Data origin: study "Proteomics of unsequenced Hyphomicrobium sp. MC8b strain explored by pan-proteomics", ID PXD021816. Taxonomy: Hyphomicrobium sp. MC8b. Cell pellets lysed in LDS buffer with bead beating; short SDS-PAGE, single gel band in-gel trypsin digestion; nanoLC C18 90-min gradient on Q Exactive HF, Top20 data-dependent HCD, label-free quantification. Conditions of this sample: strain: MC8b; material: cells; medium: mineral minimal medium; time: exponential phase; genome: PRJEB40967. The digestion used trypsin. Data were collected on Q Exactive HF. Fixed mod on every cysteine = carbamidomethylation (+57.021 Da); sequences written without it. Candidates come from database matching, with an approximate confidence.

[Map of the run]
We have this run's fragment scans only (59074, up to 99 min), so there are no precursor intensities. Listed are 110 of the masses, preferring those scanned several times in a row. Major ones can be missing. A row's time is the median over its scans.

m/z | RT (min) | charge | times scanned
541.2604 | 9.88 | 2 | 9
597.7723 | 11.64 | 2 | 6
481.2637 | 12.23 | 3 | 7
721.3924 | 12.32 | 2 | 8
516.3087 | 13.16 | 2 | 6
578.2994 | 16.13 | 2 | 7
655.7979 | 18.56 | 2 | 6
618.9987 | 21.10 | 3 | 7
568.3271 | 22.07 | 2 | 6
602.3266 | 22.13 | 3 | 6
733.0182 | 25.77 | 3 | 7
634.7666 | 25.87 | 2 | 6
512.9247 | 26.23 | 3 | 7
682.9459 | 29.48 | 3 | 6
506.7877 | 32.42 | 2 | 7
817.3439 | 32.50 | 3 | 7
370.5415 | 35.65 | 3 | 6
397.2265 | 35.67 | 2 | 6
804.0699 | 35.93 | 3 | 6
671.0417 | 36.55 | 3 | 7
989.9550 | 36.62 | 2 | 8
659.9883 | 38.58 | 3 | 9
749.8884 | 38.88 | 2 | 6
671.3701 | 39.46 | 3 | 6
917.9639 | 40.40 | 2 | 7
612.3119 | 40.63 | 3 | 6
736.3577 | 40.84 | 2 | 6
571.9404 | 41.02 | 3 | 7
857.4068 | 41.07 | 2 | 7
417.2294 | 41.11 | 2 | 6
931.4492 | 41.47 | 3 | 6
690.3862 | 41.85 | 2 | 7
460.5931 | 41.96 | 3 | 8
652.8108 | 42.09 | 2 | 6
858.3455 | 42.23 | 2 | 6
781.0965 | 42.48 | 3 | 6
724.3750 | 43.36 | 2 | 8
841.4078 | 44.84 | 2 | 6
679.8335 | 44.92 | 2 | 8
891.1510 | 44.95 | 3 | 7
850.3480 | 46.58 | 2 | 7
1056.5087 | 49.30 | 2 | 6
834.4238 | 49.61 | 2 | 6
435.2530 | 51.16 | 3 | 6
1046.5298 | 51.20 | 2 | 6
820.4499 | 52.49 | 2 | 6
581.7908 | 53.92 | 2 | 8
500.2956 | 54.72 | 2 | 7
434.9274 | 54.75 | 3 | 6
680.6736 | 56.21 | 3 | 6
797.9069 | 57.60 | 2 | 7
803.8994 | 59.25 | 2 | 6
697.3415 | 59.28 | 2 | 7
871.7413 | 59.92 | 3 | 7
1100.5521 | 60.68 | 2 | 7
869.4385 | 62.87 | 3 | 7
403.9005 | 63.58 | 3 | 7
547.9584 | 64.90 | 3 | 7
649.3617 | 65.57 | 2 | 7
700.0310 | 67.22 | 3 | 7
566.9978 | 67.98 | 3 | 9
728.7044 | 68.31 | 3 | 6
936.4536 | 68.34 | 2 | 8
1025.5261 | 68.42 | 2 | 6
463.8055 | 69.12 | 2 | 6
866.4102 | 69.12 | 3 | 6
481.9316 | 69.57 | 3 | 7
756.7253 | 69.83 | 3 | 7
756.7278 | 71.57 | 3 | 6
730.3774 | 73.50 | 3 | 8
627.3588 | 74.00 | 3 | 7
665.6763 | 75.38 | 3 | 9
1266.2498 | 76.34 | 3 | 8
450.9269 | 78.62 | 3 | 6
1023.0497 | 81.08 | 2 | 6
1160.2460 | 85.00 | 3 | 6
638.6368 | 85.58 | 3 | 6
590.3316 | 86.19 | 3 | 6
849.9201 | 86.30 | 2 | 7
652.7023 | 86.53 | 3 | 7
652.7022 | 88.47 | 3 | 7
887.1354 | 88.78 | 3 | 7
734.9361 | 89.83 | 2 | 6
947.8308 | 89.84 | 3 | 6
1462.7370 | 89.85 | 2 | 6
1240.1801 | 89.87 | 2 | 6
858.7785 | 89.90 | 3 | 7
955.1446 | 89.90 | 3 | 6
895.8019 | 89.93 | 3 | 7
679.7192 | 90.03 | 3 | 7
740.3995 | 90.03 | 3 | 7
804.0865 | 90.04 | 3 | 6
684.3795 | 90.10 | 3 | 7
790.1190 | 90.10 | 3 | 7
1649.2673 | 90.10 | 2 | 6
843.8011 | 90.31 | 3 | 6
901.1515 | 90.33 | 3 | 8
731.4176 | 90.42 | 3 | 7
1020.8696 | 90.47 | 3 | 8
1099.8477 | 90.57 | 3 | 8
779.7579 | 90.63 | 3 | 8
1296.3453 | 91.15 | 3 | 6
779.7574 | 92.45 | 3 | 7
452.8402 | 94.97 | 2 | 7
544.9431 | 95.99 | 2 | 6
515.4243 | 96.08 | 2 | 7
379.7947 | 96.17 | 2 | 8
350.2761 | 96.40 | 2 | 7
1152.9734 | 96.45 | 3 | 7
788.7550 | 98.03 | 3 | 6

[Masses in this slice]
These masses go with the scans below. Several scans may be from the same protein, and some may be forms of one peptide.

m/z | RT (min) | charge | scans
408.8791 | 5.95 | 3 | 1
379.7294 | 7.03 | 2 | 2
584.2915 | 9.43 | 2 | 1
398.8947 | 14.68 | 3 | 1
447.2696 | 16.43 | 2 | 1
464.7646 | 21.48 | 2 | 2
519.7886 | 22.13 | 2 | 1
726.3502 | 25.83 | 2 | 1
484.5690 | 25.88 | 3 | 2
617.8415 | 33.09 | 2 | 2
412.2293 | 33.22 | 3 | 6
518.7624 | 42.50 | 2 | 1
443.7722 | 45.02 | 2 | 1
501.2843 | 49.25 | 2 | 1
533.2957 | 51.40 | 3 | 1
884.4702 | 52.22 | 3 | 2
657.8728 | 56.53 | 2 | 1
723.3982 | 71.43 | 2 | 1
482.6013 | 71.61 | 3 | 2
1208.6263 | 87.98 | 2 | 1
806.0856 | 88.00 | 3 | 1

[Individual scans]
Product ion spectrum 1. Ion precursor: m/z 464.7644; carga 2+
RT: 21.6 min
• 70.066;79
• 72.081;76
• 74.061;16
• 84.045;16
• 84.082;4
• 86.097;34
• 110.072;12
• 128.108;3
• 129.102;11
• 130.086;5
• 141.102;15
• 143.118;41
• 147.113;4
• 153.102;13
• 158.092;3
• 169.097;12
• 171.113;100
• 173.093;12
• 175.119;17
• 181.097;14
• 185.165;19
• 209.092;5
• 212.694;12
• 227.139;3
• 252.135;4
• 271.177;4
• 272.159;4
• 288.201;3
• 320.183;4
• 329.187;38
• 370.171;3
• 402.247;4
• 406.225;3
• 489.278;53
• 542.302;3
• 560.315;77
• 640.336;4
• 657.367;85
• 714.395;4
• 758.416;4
Best hit: VATPASNLR
Confidence in the match: secure, 99%
Ion assignments: 70.066 -> imm(P); 72.081 -> imm(V); 74.061 -> imm(T); 86.097 -> imm(L/I); 141.102 -> int(PA-CO); 143.118 -> a2; 153.102 -> b2-H2O; 158.092 -> y1-NH3; 169.097 -> int(PA); 171.113 -> b2; 173.093 -> int(AT); 175.119 -> y1; 271.177 -> y2-NH3; 272.159 -> b3; 288.201 -> y2; 320.183 -> y6-H2O++; 329.187 -> y6++; 370.171 -> int(PASN); 402.247 -> y3; 406.225 -> y8-H2O++; 489.278 -> y4; 542.302 -> y5-H2O; 560.315 -> y5; 640.336 -> y6-NH3; 657.367 -> y6; 758.416 -> y7

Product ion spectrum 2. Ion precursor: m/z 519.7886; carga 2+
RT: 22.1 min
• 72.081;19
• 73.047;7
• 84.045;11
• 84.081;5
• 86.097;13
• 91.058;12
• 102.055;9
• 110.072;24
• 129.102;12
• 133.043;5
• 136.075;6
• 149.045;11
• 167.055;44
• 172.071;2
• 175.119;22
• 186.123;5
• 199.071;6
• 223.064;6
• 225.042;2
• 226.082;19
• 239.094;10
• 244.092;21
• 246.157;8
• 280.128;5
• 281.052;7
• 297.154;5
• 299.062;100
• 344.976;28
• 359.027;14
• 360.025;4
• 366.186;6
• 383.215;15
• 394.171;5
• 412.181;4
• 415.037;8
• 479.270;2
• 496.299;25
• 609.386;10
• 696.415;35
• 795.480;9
Best hit: ENVSIIHAR
Confidence in the match: secure, 99%
Ion assignments: 72.081 -> imm(V); 84.045 -> imm(E-H2O); 86.097 -> imm(L/I); 102.055 -> a1; 110.072 -> imm(H); 175.119 -> y1; 226.082 -> b2-H2O; 244.092 -> b2; 246.157 -> y2; 366.186 -> y3-NH3; 383.215 -> y3; 412.181 -> b4-H2O; 479.270 -> y4-NH3; 496.299 -> y4; 609.386 -> y5; 696.415 -> y6; 795.480 -> y7

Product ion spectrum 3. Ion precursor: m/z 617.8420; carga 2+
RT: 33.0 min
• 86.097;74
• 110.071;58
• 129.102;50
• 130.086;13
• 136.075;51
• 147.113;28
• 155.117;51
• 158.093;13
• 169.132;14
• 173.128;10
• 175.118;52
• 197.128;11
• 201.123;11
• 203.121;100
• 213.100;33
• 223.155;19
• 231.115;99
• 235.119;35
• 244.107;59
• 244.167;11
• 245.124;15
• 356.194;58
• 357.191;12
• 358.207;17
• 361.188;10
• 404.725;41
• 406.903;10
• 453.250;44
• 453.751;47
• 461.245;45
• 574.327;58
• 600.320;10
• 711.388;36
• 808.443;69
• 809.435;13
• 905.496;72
Best hit: VMVPPHIGAGTR
Confidence in the match: secure, 99%
Ion assignments: 86.097 -> imm(L/I); 110.071 -> imm(H); 158.093 -> y1-NH3; 169.132 -> int(VP-CO); 175.118 -> y1; 197.128 -> int(VP); 203.121 -> a2; 231.115 -> b2; 235.119 -> int(PH); 356.194 -> y7++; 404.725 -> y8++; 453.250 -> y9++; 453.751 -> y9++ iso1; 461.245 -> y5; 574.327 -> y6; 711.388 -> y7; 808.443 -> y8; 905.496 -> y9

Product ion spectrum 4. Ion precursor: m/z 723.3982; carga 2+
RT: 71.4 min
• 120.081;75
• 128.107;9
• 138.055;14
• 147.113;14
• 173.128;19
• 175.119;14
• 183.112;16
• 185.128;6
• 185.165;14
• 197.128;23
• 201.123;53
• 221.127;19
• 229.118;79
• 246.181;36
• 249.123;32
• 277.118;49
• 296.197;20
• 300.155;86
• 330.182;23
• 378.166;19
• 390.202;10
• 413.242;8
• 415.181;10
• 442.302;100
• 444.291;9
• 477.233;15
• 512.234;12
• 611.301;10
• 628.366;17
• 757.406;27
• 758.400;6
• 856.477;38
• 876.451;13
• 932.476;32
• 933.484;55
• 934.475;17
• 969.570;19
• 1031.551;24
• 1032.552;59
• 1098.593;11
Best hit: VTFEIVEADPVVK
Confidence in the match: secure, 99%
Ion assignments: 120.081 -> imm(F); 147.113 -> y1; 173.128 -> a2; 183.112 -> b2-H2O; 197.128 -> int(PV); 201.123 -> b2; 221.127 -> int(TF-CO); 246.181 -> y2; 249.123 -> int(TF); 277.118 -> int(FE); 296.197 -> int(PVV); 330.182 -> b3-H2O; 378.166 -> int(TFE); 390.202 -> int(FEI); 415.181 -> int(VEAD); 442.302 -> y4; 477.233 -> b4; 628.366 -> y6; 757.406 -> y7; 856.477 -> y8; 969.570 -> y9; 1098.593 -> y10
Likely co-fragmented peptide: DIAIVGSSGAELGVR (2+, m/z 722.39): 175.119 -> y1; 229.118 -> b2; 300.155 -> b3; 413.242 -> b4; 444.291 -> y4; 932.476 -> y10; 1031.551 -> y11

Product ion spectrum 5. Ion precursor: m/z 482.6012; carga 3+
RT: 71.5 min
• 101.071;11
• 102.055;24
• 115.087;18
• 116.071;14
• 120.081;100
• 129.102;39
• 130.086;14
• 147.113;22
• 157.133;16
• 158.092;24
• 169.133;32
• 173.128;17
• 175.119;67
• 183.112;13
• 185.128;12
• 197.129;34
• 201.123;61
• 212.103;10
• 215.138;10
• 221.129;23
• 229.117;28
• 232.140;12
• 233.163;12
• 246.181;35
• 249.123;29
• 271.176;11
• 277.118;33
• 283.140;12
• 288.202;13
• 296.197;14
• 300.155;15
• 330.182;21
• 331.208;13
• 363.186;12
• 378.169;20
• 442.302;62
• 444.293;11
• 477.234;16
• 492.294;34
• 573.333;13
The same neutral mass as scan 4, in a different charge state and at about the same time. The peaks in common include that scan's b2, b4, y1, y2 and y4.
Best hit: VTFEIVEADPVVK
Confidence in the match: secure, 99%
Ion assignments: 102.055 -> imm(E); 120.081 -> imm(F); 129.102 -> y1-H2O; 130.086 -> y1-NH3; 147.113 -> y1; 173.128 -> y3++; 183.112 -> b2-H2O; 201.123 -> b2; 246.181 -> y2; 296.197 -> int(PVV); 300.155 -> int(VEA); 330.182 -> b3-H2O; 442.302 -> y4; 477.234 -> b4

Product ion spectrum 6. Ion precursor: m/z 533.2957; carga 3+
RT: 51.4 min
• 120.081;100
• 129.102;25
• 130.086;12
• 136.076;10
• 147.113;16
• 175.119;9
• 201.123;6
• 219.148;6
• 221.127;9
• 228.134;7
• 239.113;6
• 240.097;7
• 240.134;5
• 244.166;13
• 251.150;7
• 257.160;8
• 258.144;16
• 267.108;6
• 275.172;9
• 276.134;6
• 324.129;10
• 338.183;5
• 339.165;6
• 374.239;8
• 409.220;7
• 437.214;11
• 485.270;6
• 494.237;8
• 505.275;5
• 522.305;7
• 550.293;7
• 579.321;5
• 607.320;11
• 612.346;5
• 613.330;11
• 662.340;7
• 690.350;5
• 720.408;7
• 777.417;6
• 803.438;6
Best hit: LGEHLGLTFQQVQK
Confidence in the match: secure, 99%
Ion assignments: 120.081 -> imm(F); 129.102 -> y1-H2O; 130.086 -> y1-NH3; 147.113 -> y1; 228.134 -> int(QV); 239.113 -> int(EH-CO); 251.150 -> int(HL); 257.160 -> y2-H2O; 258.144 -> y2-NH3; 267.108 -> int(EH); 275.172 -> y2; 276.134 -> int(FQ); 324.129 -> int(GEH); 374.239 -> y3; 409.220 -> a4; 437.214 -> b4; 485.270 -> y4-NH3; 522.305 -> a5; 550.293 -> b5; 579.321 -> a6; 607.320 -> b6; 613.330 -> y5-NH3; 720.408 -> b7; 777.417 -> y6; 803.438 -> b8-H2O

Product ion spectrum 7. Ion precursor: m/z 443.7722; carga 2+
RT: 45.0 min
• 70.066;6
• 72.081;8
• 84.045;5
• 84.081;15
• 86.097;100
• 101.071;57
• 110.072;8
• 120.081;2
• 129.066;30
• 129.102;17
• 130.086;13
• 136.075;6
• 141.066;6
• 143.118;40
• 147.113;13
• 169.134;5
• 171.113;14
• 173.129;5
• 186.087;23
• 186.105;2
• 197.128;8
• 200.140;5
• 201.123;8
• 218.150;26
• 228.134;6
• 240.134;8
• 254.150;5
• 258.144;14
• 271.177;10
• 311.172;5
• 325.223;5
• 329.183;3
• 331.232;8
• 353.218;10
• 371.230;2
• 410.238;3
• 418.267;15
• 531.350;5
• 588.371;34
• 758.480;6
Best hit: GAGLGLSIAK
Confidence in the match: secure, 99%
Ion assignments: 84.081 -> imm(K-NH3); 86.097 -> imm(L/I); 101.071 -> a2; 129.066 -> b2; 129.102 -> y1-H2O; 130.086 -> y1-NH3; 143.118 -> int(GL-CO); 147.113 -> y1; 171.113 -> int(GL); 186.087 -> b3; 200.140 -> y2-H2O; 201.123 -> y2-NH3; 218.150 -> y2; 228.134 -> int(GLG); 240.134 -> int(GLS-H2O); 258.144 -> int(GLS); 331.232 -> y3; 371.230 -> y8-NH3++; 418.267 -> y4; 531.350 -> y5; 588.371 -> y6; 758.480 -> y8

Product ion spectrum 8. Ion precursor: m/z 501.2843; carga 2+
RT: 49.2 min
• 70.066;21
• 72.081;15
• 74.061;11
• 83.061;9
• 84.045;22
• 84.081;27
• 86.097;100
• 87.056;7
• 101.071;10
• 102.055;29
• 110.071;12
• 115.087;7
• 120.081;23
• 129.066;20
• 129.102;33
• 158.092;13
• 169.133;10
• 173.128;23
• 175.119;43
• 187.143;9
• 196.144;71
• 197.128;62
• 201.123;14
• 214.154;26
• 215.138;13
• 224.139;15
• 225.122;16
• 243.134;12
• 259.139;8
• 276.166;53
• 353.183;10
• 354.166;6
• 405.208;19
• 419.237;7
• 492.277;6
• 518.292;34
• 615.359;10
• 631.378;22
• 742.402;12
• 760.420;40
Best hit: QIELLETR
Confidence in the match: secure, 99%
Ion assignments: 74.061 -> imm(T); 84.045 -> imm(E-H2O); 86.097 -> imm(L/I); 101.071 -> a1; 102.055 -> imm(E); 158.092 -> y1-NH3; 175.119 -> y1; 214.154 -> a2; 215.138 -> int(IE-CO); 224.139 -> b2-H2O; 225.122 -> b2-NH3; 243.134 -> int(IE); 259.139 -> y2-NH3; 276.166 -> y2; 353.183 -> b3-H2O; 354.166 -> b3-NH3; 405.208 -> y3; 492.277 -> precursor-H2O++; 518.292 -> y4; 631.378 -> y5; 742.402 -> y6-H2O; 760.420 -> y6

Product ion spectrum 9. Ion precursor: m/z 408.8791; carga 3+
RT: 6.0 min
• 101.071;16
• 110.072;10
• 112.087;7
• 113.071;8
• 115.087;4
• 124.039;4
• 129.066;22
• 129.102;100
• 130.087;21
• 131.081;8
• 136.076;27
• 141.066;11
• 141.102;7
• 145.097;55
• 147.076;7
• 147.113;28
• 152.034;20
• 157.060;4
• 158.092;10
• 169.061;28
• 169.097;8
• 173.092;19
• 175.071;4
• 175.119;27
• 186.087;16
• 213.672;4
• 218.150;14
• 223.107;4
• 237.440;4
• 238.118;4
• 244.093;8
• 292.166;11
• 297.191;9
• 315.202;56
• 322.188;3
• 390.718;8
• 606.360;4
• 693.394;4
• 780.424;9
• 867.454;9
Best hit: GQTASSSYKPAK
Confidence in the match: secure, 99%
Ion assignments: 101.071 -> imm(Q); 129.102 -> y1-H2O; 130.087 -> y1-NH3; 136.076 -> imm(Y); 147.113 -> y1; 158.092 -> a2; 169.061 -> b2-NH3; 186.087 -> b2; 218.150 -> y2; 297.191 -> y3-H2O; 315.202 -> y3; 390.718 -> y7++; 606.360 -> y5; 693.394 -> y6; 780.424 -> y7; 867.454 -> y8

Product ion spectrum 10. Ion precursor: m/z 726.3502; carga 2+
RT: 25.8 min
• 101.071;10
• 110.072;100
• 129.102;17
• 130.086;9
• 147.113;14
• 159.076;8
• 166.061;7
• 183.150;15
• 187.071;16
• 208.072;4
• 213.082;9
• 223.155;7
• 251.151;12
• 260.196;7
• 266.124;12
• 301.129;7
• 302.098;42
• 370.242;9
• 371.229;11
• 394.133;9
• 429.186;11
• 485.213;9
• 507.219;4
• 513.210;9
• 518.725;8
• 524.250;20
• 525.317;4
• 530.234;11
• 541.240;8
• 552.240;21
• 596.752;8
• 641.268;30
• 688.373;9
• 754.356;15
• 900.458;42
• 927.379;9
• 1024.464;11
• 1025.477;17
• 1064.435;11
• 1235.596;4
Best hit: DADLHPDYHQIK
Confidence in the match: secure, 99%
Ion assignments: 101.071 -> imm(Q); 110.072 -> imm(H); 129.102 -> y1-H2O; 130.086 -> y1-NH3; 147.113 -> y1; 159.076 -> a2; 187.071 -> b2; 223.155 -> int(LH-CO); 251.151 -> int(LH); 260.196 -> y2; 266.124 -> int(HQ); 301.129 -> int(YH); 302.098 -> b3; 370.242 -> y3-H2O; 371.229 -> y3-NH3; 429.186 -> int(YHQ); 513.210 -> int(HPDY); 525.317 -> y4; 552.240 -> b5; 596.752 -> b10++; 641.268 -> int(PDYHQ); 688.373 -> y5; 900.458 -> y7; 927.379 -> b8; 1064.435 -> b9

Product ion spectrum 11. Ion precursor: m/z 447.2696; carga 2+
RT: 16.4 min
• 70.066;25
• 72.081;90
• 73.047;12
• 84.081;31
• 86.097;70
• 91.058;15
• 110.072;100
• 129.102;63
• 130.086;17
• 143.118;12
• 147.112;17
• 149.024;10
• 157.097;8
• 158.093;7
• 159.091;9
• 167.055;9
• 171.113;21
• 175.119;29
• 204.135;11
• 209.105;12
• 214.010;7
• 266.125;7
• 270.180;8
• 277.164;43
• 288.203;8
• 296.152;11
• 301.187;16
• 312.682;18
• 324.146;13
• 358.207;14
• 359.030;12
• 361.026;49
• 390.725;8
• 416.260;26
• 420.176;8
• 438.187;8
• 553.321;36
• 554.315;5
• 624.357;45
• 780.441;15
Best hit: LGVAHQLR
Confidence in the match: secure, 99%
Ion assignments: 72.081 -> imm(V); 86.097 -> imm(L/I); 110.072 -> imm(H); 129.102 -> int(GV-CO); 143.118 -> a2; 157.097 -> int(GV); 158.093 -> y1-NH3; 171.113 -> b2; 175.119 -> y1; 209.105 -> int(AH); 266.125 -> int(HQ); 270.180 -> b3; 277.164 -> y4++; 288.203 -> y2; 312.682 -> y5++; 390.725 -> y7++; 416.260 -> y3; 553.321 -> y4; 624.357 -> y5; 780.441 -> y7

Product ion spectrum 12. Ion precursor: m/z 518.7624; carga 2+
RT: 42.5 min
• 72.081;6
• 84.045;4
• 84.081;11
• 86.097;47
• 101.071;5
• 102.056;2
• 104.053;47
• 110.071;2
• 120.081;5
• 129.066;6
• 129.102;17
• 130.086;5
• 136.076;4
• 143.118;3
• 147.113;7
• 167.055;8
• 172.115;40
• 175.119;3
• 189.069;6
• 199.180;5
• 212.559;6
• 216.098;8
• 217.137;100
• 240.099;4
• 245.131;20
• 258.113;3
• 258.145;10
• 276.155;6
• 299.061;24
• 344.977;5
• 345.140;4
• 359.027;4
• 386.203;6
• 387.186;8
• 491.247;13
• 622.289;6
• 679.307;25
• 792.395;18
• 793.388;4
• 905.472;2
Best hit: MLLGMSQEK
Confidence in the match: secure, 99%
Ion assignments: 84.045 -> imm(E-H2O); 84.081 -> imm(K-NH3); 86.097 -> imm(L/I); 101.071 -> imm(Q); 102.056 -> imm(E); 104.053 -> imm(M); 129.102 -> y1-H2O; 130.086 -> y1-NH3; 147.113 -> y1; 189.069 -> int(GM); 216.098 -> int(SQ); 217.137 -> a2; 245.131 -> b2; 258.145 -> y2-H2O; 276.155 -> y2; 345.140 -> int(SQE); 386.203 -> y3-H2O; 387.186 -> y3-NH3; 491.247 -> y4; 622.289 -> y5; 679.307 -> y6; 792.395 -> y7; 905.472 -> y8

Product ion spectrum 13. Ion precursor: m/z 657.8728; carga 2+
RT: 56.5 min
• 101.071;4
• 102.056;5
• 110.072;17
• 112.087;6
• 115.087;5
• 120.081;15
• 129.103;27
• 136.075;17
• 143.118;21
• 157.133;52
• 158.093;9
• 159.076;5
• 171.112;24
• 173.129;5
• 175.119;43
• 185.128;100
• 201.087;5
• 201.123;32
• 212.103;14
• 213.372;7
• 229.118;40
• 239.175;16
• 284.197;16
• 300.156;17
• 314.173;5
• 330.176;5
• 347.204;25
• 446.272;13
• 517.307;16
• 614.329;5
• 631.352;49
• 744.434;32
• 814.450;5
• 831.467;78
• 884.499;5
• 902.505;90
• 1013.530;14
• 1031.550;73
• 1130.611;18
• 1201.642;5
Best hit: LAEVSDRLNGIK
Confidence in the match: favoured, 65%
Ion assignments: 102.056 -> imm(E); 112.087 -> imm(R-NH3); 129.103 -> y1-H2O; 157.133 -> a2; 185.128 -> b2; 300.156 -> int(AEV); 314.173 -> b3; 884.499 -> b8; 902.505 -> y8; 1130.611 -> y10; 1201.642 -> y11

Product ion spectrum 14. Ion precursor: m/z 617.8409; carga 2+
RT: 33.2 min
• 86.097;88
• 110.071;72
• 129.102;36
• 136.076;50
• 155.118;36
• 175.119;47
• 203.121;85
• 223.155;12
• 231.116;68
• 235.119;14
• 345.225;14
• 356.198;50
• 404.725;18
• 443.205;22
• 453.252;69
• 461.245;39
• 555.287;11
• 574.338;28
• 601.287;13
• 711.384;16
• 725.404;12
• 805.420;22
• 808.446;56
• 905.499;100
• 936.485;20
Same precursor as scan 3 and at about the same time. Shared peaks include scan 3's y5, y6, y7, y7++, y8, y8++, y9 and y9++.
Best hit: VMVPPHIGAGTR
Confidence in the match: secure, 99%
Ion assignments: 86.097 -> imm(L/I); 110.071 -> imm(H); 175.119 -> y1; 203.121 -> a2; 231.116 -> b2; 235.119 -> int(PH); 356.198 -> y7++; 404.725 -> y8++; 453.252 -> y9++; 461.245 -> y5; 574.338 -> y6; 711.384 -> y7; 808.446 -> y8; 905.499 -> y9

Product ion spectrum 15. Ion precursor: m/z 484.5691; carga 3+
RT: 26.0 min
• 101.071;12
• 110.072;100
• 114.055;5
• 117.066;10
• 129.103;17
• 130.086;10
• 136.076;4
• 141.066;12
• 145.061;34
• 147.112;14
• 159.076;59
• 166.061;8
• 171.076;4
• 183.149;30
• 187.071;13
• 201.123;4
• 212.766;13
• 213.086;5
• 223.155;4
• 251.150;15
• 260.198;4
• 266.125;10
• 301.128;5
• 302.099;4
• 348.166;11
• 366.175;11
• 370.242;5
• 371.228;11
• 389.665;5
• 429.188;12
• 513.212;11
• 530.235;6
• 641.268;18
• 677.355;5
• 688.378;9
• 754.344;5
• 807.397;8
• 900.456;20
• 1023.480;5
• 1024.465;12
The same neutral mass as scan 10, at another charge and at about the same time. The peaks in common include that scan's b2, b3, y1, y2, y5 and y7.
Best hit: DADLHPDYHQIK
Confidence in the match: secure, 99%
Ion assignments: 101.071 -> imm(Q); 110.072 -> imm(H); 129.103 -> y1-H2O; 130.086 -> y1-NH3; 136.076 -> imm(Y); 147.112 -> y1; 159.076 -> a2; 187.071 -> b2; 213.086 -> int(PD); 223.155 -> int(LH-CO); 251.150 -> int(LH); 260.198 -> y2; 266.125 -> int(HQ); 301.128 -> int(YH); 302.099 -> b3; 366.175 -> int(DLH); 370.242 -> y3-H2O; 371.228 -> y3-NH3; 429.188 -> int(YHQ); 513.212 -> int(HPDY); 641.268 -> int(PDYHQ); 688.378 -> y5; 900.456 -> y7

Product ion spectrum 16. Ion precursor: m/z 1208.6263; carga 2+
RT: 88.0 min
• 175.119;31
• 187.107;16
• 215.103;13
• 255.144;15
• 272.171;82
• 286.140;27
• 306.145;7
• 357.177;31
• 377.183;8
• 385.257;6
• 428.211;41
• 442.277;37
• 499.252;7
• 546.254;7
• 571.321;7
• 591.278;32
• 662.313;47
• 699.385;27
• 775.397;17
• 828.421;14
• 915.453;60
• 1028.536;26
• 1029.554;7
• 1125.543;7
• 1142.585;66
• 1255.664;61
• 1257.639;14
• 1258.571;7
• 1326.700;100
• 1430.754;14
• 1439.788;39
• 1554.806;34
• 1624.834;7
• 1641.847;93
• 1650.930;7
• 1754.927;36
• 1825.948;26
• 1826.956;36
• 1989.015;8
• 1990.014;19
Best hit: DIAAAYGISDIALNISEQEGLPR
Confidence in the match: probable, 90%
Close rivals: DIAAAGYISDIALNISEQEGLPR (outside chance, 5%)
Ion assignments (best match): 175.119 -> y1; 255.144 -> y2-NH3; 272.171 -> y2; 306.145 -> int(AAY); 377.183 -> int(AAAY); 385.257 -> y3; 428.211 -> int(QEGL); 442.277 -> y4; 571.321 -> y5; 662.313 -> b7; 699.385 -> y6; 775.397 -> b8; 828.421 -> y7; 915.453 -> y8; 1028.536 -> y9; 1125.543 -> y10-NH3; 1142.585 -> y10; 1255.664 -> y11; 1326.700 -> y12; 1439.788 -> y13; 1554.806 -> y14; 1624.834 -> y15-NH3; 1641.847 -> y15; 1754.927 -> y16

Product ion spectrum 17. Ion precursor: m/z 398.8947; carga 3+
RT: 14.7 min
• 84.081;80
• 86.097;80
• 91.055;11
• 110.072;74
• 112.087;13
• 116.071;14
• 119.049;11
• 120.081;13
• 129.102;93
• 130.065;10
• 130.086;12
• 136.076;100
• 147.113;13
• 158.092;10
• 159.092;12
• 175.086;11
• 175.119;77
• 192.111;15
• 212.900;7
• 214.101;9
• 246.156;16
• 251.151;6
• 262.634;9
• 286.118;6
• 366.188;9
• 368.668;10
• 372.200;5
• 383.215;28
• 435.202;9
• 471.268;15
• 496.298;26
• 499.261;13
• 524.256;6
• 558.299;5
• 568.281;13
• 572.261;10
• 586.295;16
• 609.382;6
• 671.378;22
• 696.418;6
Compared with scan 2, the neutral mass is about 156.10 Da heavier. Recurring here: that scan's y1, y2, y3, y4, y5 and y6.
Best hit: RENVSIIHAR
Confidence in the match: secure, 99%
Ion assignments: 86.097 -> imm(L/I); 110.072 -> imm(H); 112.087 -> imm(R-NH3); 158.092 -> y1-NH3; 175.119 -> y1; 192.111 -> y3++; 246.156 -> y2; 251.151 -> int(IH); 366.188 -> y3-NH3; 372.200 -> a3; 383.215 -> y3; 471.268 -> a4; 496.298 -> y4; 499.261 -> b4; 558.299 -> a5; 568.281 -> b5-H2O; 586.295 -> b5; 609.382 -> y5; 696.418 -> y6

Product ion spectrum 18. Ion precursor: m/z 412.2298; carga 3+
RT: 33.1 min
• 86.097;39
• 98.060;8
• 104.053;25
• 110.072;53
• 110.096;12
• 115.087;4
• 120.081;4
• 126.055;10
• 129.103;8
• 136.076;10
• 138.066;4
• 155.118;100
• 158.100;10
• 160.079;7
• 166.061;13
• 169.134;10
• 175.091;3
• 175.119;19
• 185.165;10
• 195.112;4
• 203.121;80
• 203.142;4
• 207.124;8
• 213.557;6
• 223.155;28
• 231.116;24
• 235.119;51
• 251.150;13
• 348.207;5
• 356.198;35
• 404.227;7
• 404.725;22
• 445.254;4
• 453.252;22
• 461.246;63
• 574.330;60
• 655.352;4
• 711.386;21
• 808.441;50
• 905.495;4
Same neutral mass as scan 14, in a different charge state and at about the same time. Recurring here: that scan's y5, y6, y7, y7++, y8, y8++, y9 and y9++.
Best hit: VMVPPHIGAGTR
Confidence in the match: secure, 99%
Ion assignments: 86.097 -> imm(L/I); 104.053 -> imm(M); 110.072 -> imm(H); 175.119 -> y1; 195.112 -> int(PP); 203.121 -> a2; 207.124 -> int(PH-CO); 223.155 -> int(HI-CO); 231.116 -> b2; 235.119 -> int(PH); 251.150 -> int(HI); 356.198 -> y7++; 404.227 -> y4; 404.725 -> y8++; 445.254 -> int(PPHI); 453.252 -> y9++; 461.246 -> y5; 574.330 -> y6; 711.386 -> y7; 808.441 -> y8; 905.495 -> y9

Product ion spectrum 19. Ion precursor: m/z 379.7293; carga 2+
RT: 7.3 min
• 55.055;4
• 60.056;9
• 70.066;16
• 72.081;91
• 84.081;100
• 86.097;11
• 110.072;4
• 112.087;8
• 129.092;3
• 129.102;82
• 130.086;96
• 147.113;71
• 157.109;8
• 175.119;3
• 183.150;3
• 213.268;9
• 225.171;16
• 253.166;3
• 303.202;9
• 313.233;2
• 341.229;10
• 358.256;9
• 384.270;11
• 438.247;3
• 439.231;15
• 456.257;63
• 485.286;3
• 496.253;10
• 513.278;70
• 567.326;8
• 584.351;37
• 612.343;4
Best hit: RIADGVK
Confidence in the match: probable, 95%
Ion assignments: 72.081 -> imm(V); 84.081 -> imm(K-NH3); 86.097 -> imm(L/I); 112.087 -> imm(R-NH3); 129.102 -> y1-H2O; 130.086 -> y1-NH3; 147.113 -> y1; 253.166 -> b2-NH3; 303.202 -> y3; 313.233 -> a3; 341.229 -> b3; 438.247 -> b4-H2O; 439.231 -> b4-NH3; 456.257 -> b4; 485.286 -> a5; 496.253 -> b5-NH3; 513.278 -> b5; 584.351 -> a6; 612.343 -> b6

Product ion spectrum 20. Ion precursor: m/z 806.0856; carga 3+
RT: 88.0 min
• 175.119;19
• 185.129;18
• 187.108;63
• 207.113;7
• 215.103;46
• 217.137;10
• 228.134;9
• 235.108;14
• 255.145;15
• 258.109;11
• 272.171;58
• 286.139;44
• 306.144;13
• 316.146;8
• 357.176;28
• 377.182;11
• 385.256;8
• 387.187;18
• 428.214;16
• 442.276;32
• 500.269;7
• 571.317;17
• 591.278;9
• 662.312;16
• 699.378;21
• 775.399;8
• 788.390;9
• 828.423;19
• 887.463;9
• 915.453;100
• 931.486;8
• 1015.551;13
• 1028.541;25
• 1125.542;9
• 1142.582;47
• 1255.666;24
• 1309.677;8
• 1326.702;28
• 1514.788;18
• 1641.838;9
Same neutral mass as scan 16, at another charge and at about the same time. Recurring here: that scan's y6, y7, y8, y9, y10, y11, y12 and y15.
Best hit: DIAAAYGISDIALNISEQEGLPR
Confidence in the match: secure, 99%
Ion assignments: 175.119 -> y1; 185.129 -> int(IA); 207.113 -> int(AY-CO); 228.134 -> int(LN); 235.108 -> int(AY); 255.145 -> y2-NH3; 258.109 -> int(EQ); 272.171 -> y2; 306.144 -> int(AAY); 377.182 -> int(AAAY); 385.256 -> y3; 387.187 -> int(SDIA); 428.214 -> int(QEGL); 442.276 -> y4; 571.317 -> y5; 662.312 -> b7; 699.378 -> y6; 775.399 -> b8; 828.423 -> y7; 915.453 -> y8; 1028.541 -> y9; 1142.582 -> y10; 1255.666 -> y11; 1309.677 -> y12-NH3; 1326.702 -> y12; 1641.838 -> y15

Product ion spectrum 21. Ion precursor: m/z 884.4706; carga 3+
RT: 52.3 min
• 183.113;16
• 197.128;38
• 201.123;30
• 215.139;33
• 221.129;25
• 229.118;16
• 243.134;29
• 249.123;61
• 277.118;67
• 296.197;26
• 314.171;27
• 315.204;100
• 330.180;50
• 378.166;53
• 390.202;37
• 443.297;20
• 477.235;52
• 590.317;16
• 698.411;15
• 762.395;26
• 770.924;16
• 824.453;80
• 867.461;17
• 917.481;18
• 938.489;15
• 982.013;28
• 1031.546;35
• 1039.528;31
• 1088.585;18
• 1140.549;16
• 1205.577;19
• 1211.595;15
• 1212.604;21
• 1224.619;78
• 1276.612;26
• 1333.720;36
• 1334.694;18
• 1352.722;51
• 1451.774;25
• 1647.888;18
Relative to scan 4, this peptide measures about 1205.61 Da heavier. The peaks in common include scan 4's b2 and b4. Moved by the same mass: that scan's y1 to 1352.722 (y13 here), y2 to 1451.774 (y14 here), y4 to 1647.888 (y16 here).
Best hit: VTFEIVEADPVVKGQTASSSYKPAK
Confidence in the match: secure, 99%
Ion assignments: 183.113 -> b2-H2O; 197.128 -> int(PV); 201.123 -> b2; 215.139 -> int(EI-CO); 221.129 -> int(TF-CO); 229.118 -> int(VE); 243.134 -> int(EI); 249.123 -> int(TF); 277.118 -> int(FE); 296.197 -> int(PVV); 315.204 -> y3; 330.180 -> b3-H2O; 378.166 -> int(TFE); 390.202 -> int(FEI); 443.297 -> y4; 477.235 -> b4; 590.317 -> b5; 824.453 -> y16++; 867.461 -> y8; 917.481 -> y18++; 938.489 -> y9; 982.013 -> y19++; 1031.546 -> y20++; 1039.528 -> y10; 1224.619 -> y12; 1334.694 -> y13-H2O; 1352.722 -> y13; 1451.774 -> y14; 1647.888 -> y16

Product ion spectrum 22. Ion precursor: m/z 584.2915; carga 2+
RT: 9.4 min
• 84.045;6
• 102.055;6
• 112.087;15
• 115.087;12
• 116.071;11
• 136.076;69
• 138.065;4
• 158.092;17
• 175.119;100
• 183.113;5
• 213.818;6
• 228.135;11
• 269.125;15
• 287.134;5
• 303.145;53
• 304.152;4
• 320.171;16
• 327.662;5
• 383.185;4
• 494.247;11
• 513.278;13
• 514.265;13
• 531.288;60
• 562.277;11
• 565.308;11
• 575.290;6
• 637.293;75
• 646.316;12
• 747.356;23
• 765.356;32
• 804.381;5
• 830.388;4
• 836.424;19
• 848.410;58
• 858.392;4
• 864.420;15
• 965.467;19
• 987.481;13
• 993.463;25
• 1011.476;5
Best hit: YRTTDQVER
Confidence in the match: secure, 99%
Ion assignments: 84.045 -> imm(E-H2O); 102.055 -> imm(E); 112.087 -> imm(R-NH3); 136.076 -> imm(Y); 158.092 -> y1-NH3; 175.119 -> y1; 228.135 -> int(QV); 287.134 -> y2-NH3; 303.145 -> b2-NH3; 320.171 -> b2; 494.247 -> y8-NH3++; 513.278 -> y4-H2O; 514.265 -> y4-NH3; 531.288 -> y4; 575.290 -> precursor-H2O++; 637.293 -> b5; 646.316 -> y5; 747.356 -> y6; 765.356 -> b6; 836.424 -> a7; 848.410 -> y7; 864.420 -> b7; 965.467 -> a8; 987.481 -> y8-NH3; 993.463 -> b8

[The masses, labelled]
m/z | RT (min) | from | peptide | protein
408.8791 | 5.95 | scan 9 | GQTASSSYKPAK | efp
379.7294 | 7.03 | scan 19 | RIADGVK | efp
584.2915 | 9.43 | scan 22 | YRTTDQVER | efp
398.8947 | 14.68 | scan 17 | RENVSIIHAR | Glycosyltransferase involved in cell wall bisynthesis (A0A1I7MU90)
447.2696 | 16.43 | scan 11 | LGVAHQLR | Glycosyltransferase involved in cell wall bisynthesis (A0A1I7MU90)
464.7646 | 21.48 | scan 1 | VATPASNLR | -
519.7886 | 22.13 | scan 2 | ENVSIIHAR | Glycosyltransferase involved in cell wall bisynthesis (A0A1I7MU90)
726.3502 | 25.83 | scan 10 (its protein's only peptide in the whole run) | DADLHPDYHQIK | rpmE (rests on one peptide)
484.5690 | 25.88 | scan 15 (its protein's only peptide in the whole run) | DADLHPDYHQIK | rpmE (rests on one peptide)
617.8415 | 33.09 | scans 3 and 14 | VMVPPHIGAGTR | efp
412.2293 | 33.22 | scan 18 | VMVPPHIGAGTR | efp
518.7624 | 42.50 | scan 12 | MLLGMSQEK | Transcriptional regulator, contains XRE-family HTH domain (A0A1I7NTL3)
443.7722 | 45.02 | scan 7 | GAGLGLSIAK | histidine kinase (A0A1I7MV43)
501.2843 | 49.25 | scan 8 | QIELLETR | histidine kinase (A0A1I7MV43)
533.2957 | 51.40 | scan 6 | LGEHLGLTFQQVQK | Transcriptional regulator, contains XRE-family HTH domain (A0A1I7NTL3)
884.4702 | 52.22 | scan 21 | VTFEIVEADPVVKGQTASSSYKPAK | efp
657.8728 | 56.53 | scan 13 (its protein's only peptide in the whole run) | LAEVSDRLNGIK (uncertain) | Uncharacterized protein (N0BAU2), if the peptide is right (rests on one peptide)
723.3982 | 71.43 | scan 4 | VTFEIVEADPVVK | efp
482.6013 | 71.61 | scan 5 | VTFEIVEADPVVK | efp
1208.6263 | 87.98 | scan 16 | DIAAAYGISDIALNISEQEGLPR | Glycosyltransferase involved in cell wall bisynthesis (A0A1I7MU90)
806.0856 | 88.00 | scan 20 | DIAAAYGISDIALNISEQEGLPR | Glycosyltransferase involved in cell wall bisynthesis (A0A1I7MU90)

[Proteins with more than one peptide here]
- Scans 2, 11, 16, 17 and 20: 4 peptides of Glycosyltransferase involved in cell wall bisynthesis (SAMN04488557_0266, A0A1I7MU90, Hyphomicrobium facile). These scans cover residues 83-92, 253-260 and 267-289 of its 387 residues.
- Scans 3, 4, 5, 9, 14, 18, 19, 21 and 22: 6 peptides of Elongation factor P (efp, A0A1I7NWB9, Hyphomicrobium facile). These scans cover residues 54-60, 65-73, 140-164 and 171-182 of its 198 residues.
- Scans 6 and 12: 2 peptides of Transcriptional regulator, contains XRE-family HTH domain (SAMN04488557_3454, A0A1I7NTL3, Hyphomicrobium facile). These scans cover residues 39-61 of its 156 residues.
- Scans 7 and 8: 2 peptides of histidine kinase (SAMN04488557_0402, A0A1I7MV43, Hyphomicrobium facile). These scans cover residues 262-269 and 779-788 of its 837 residues.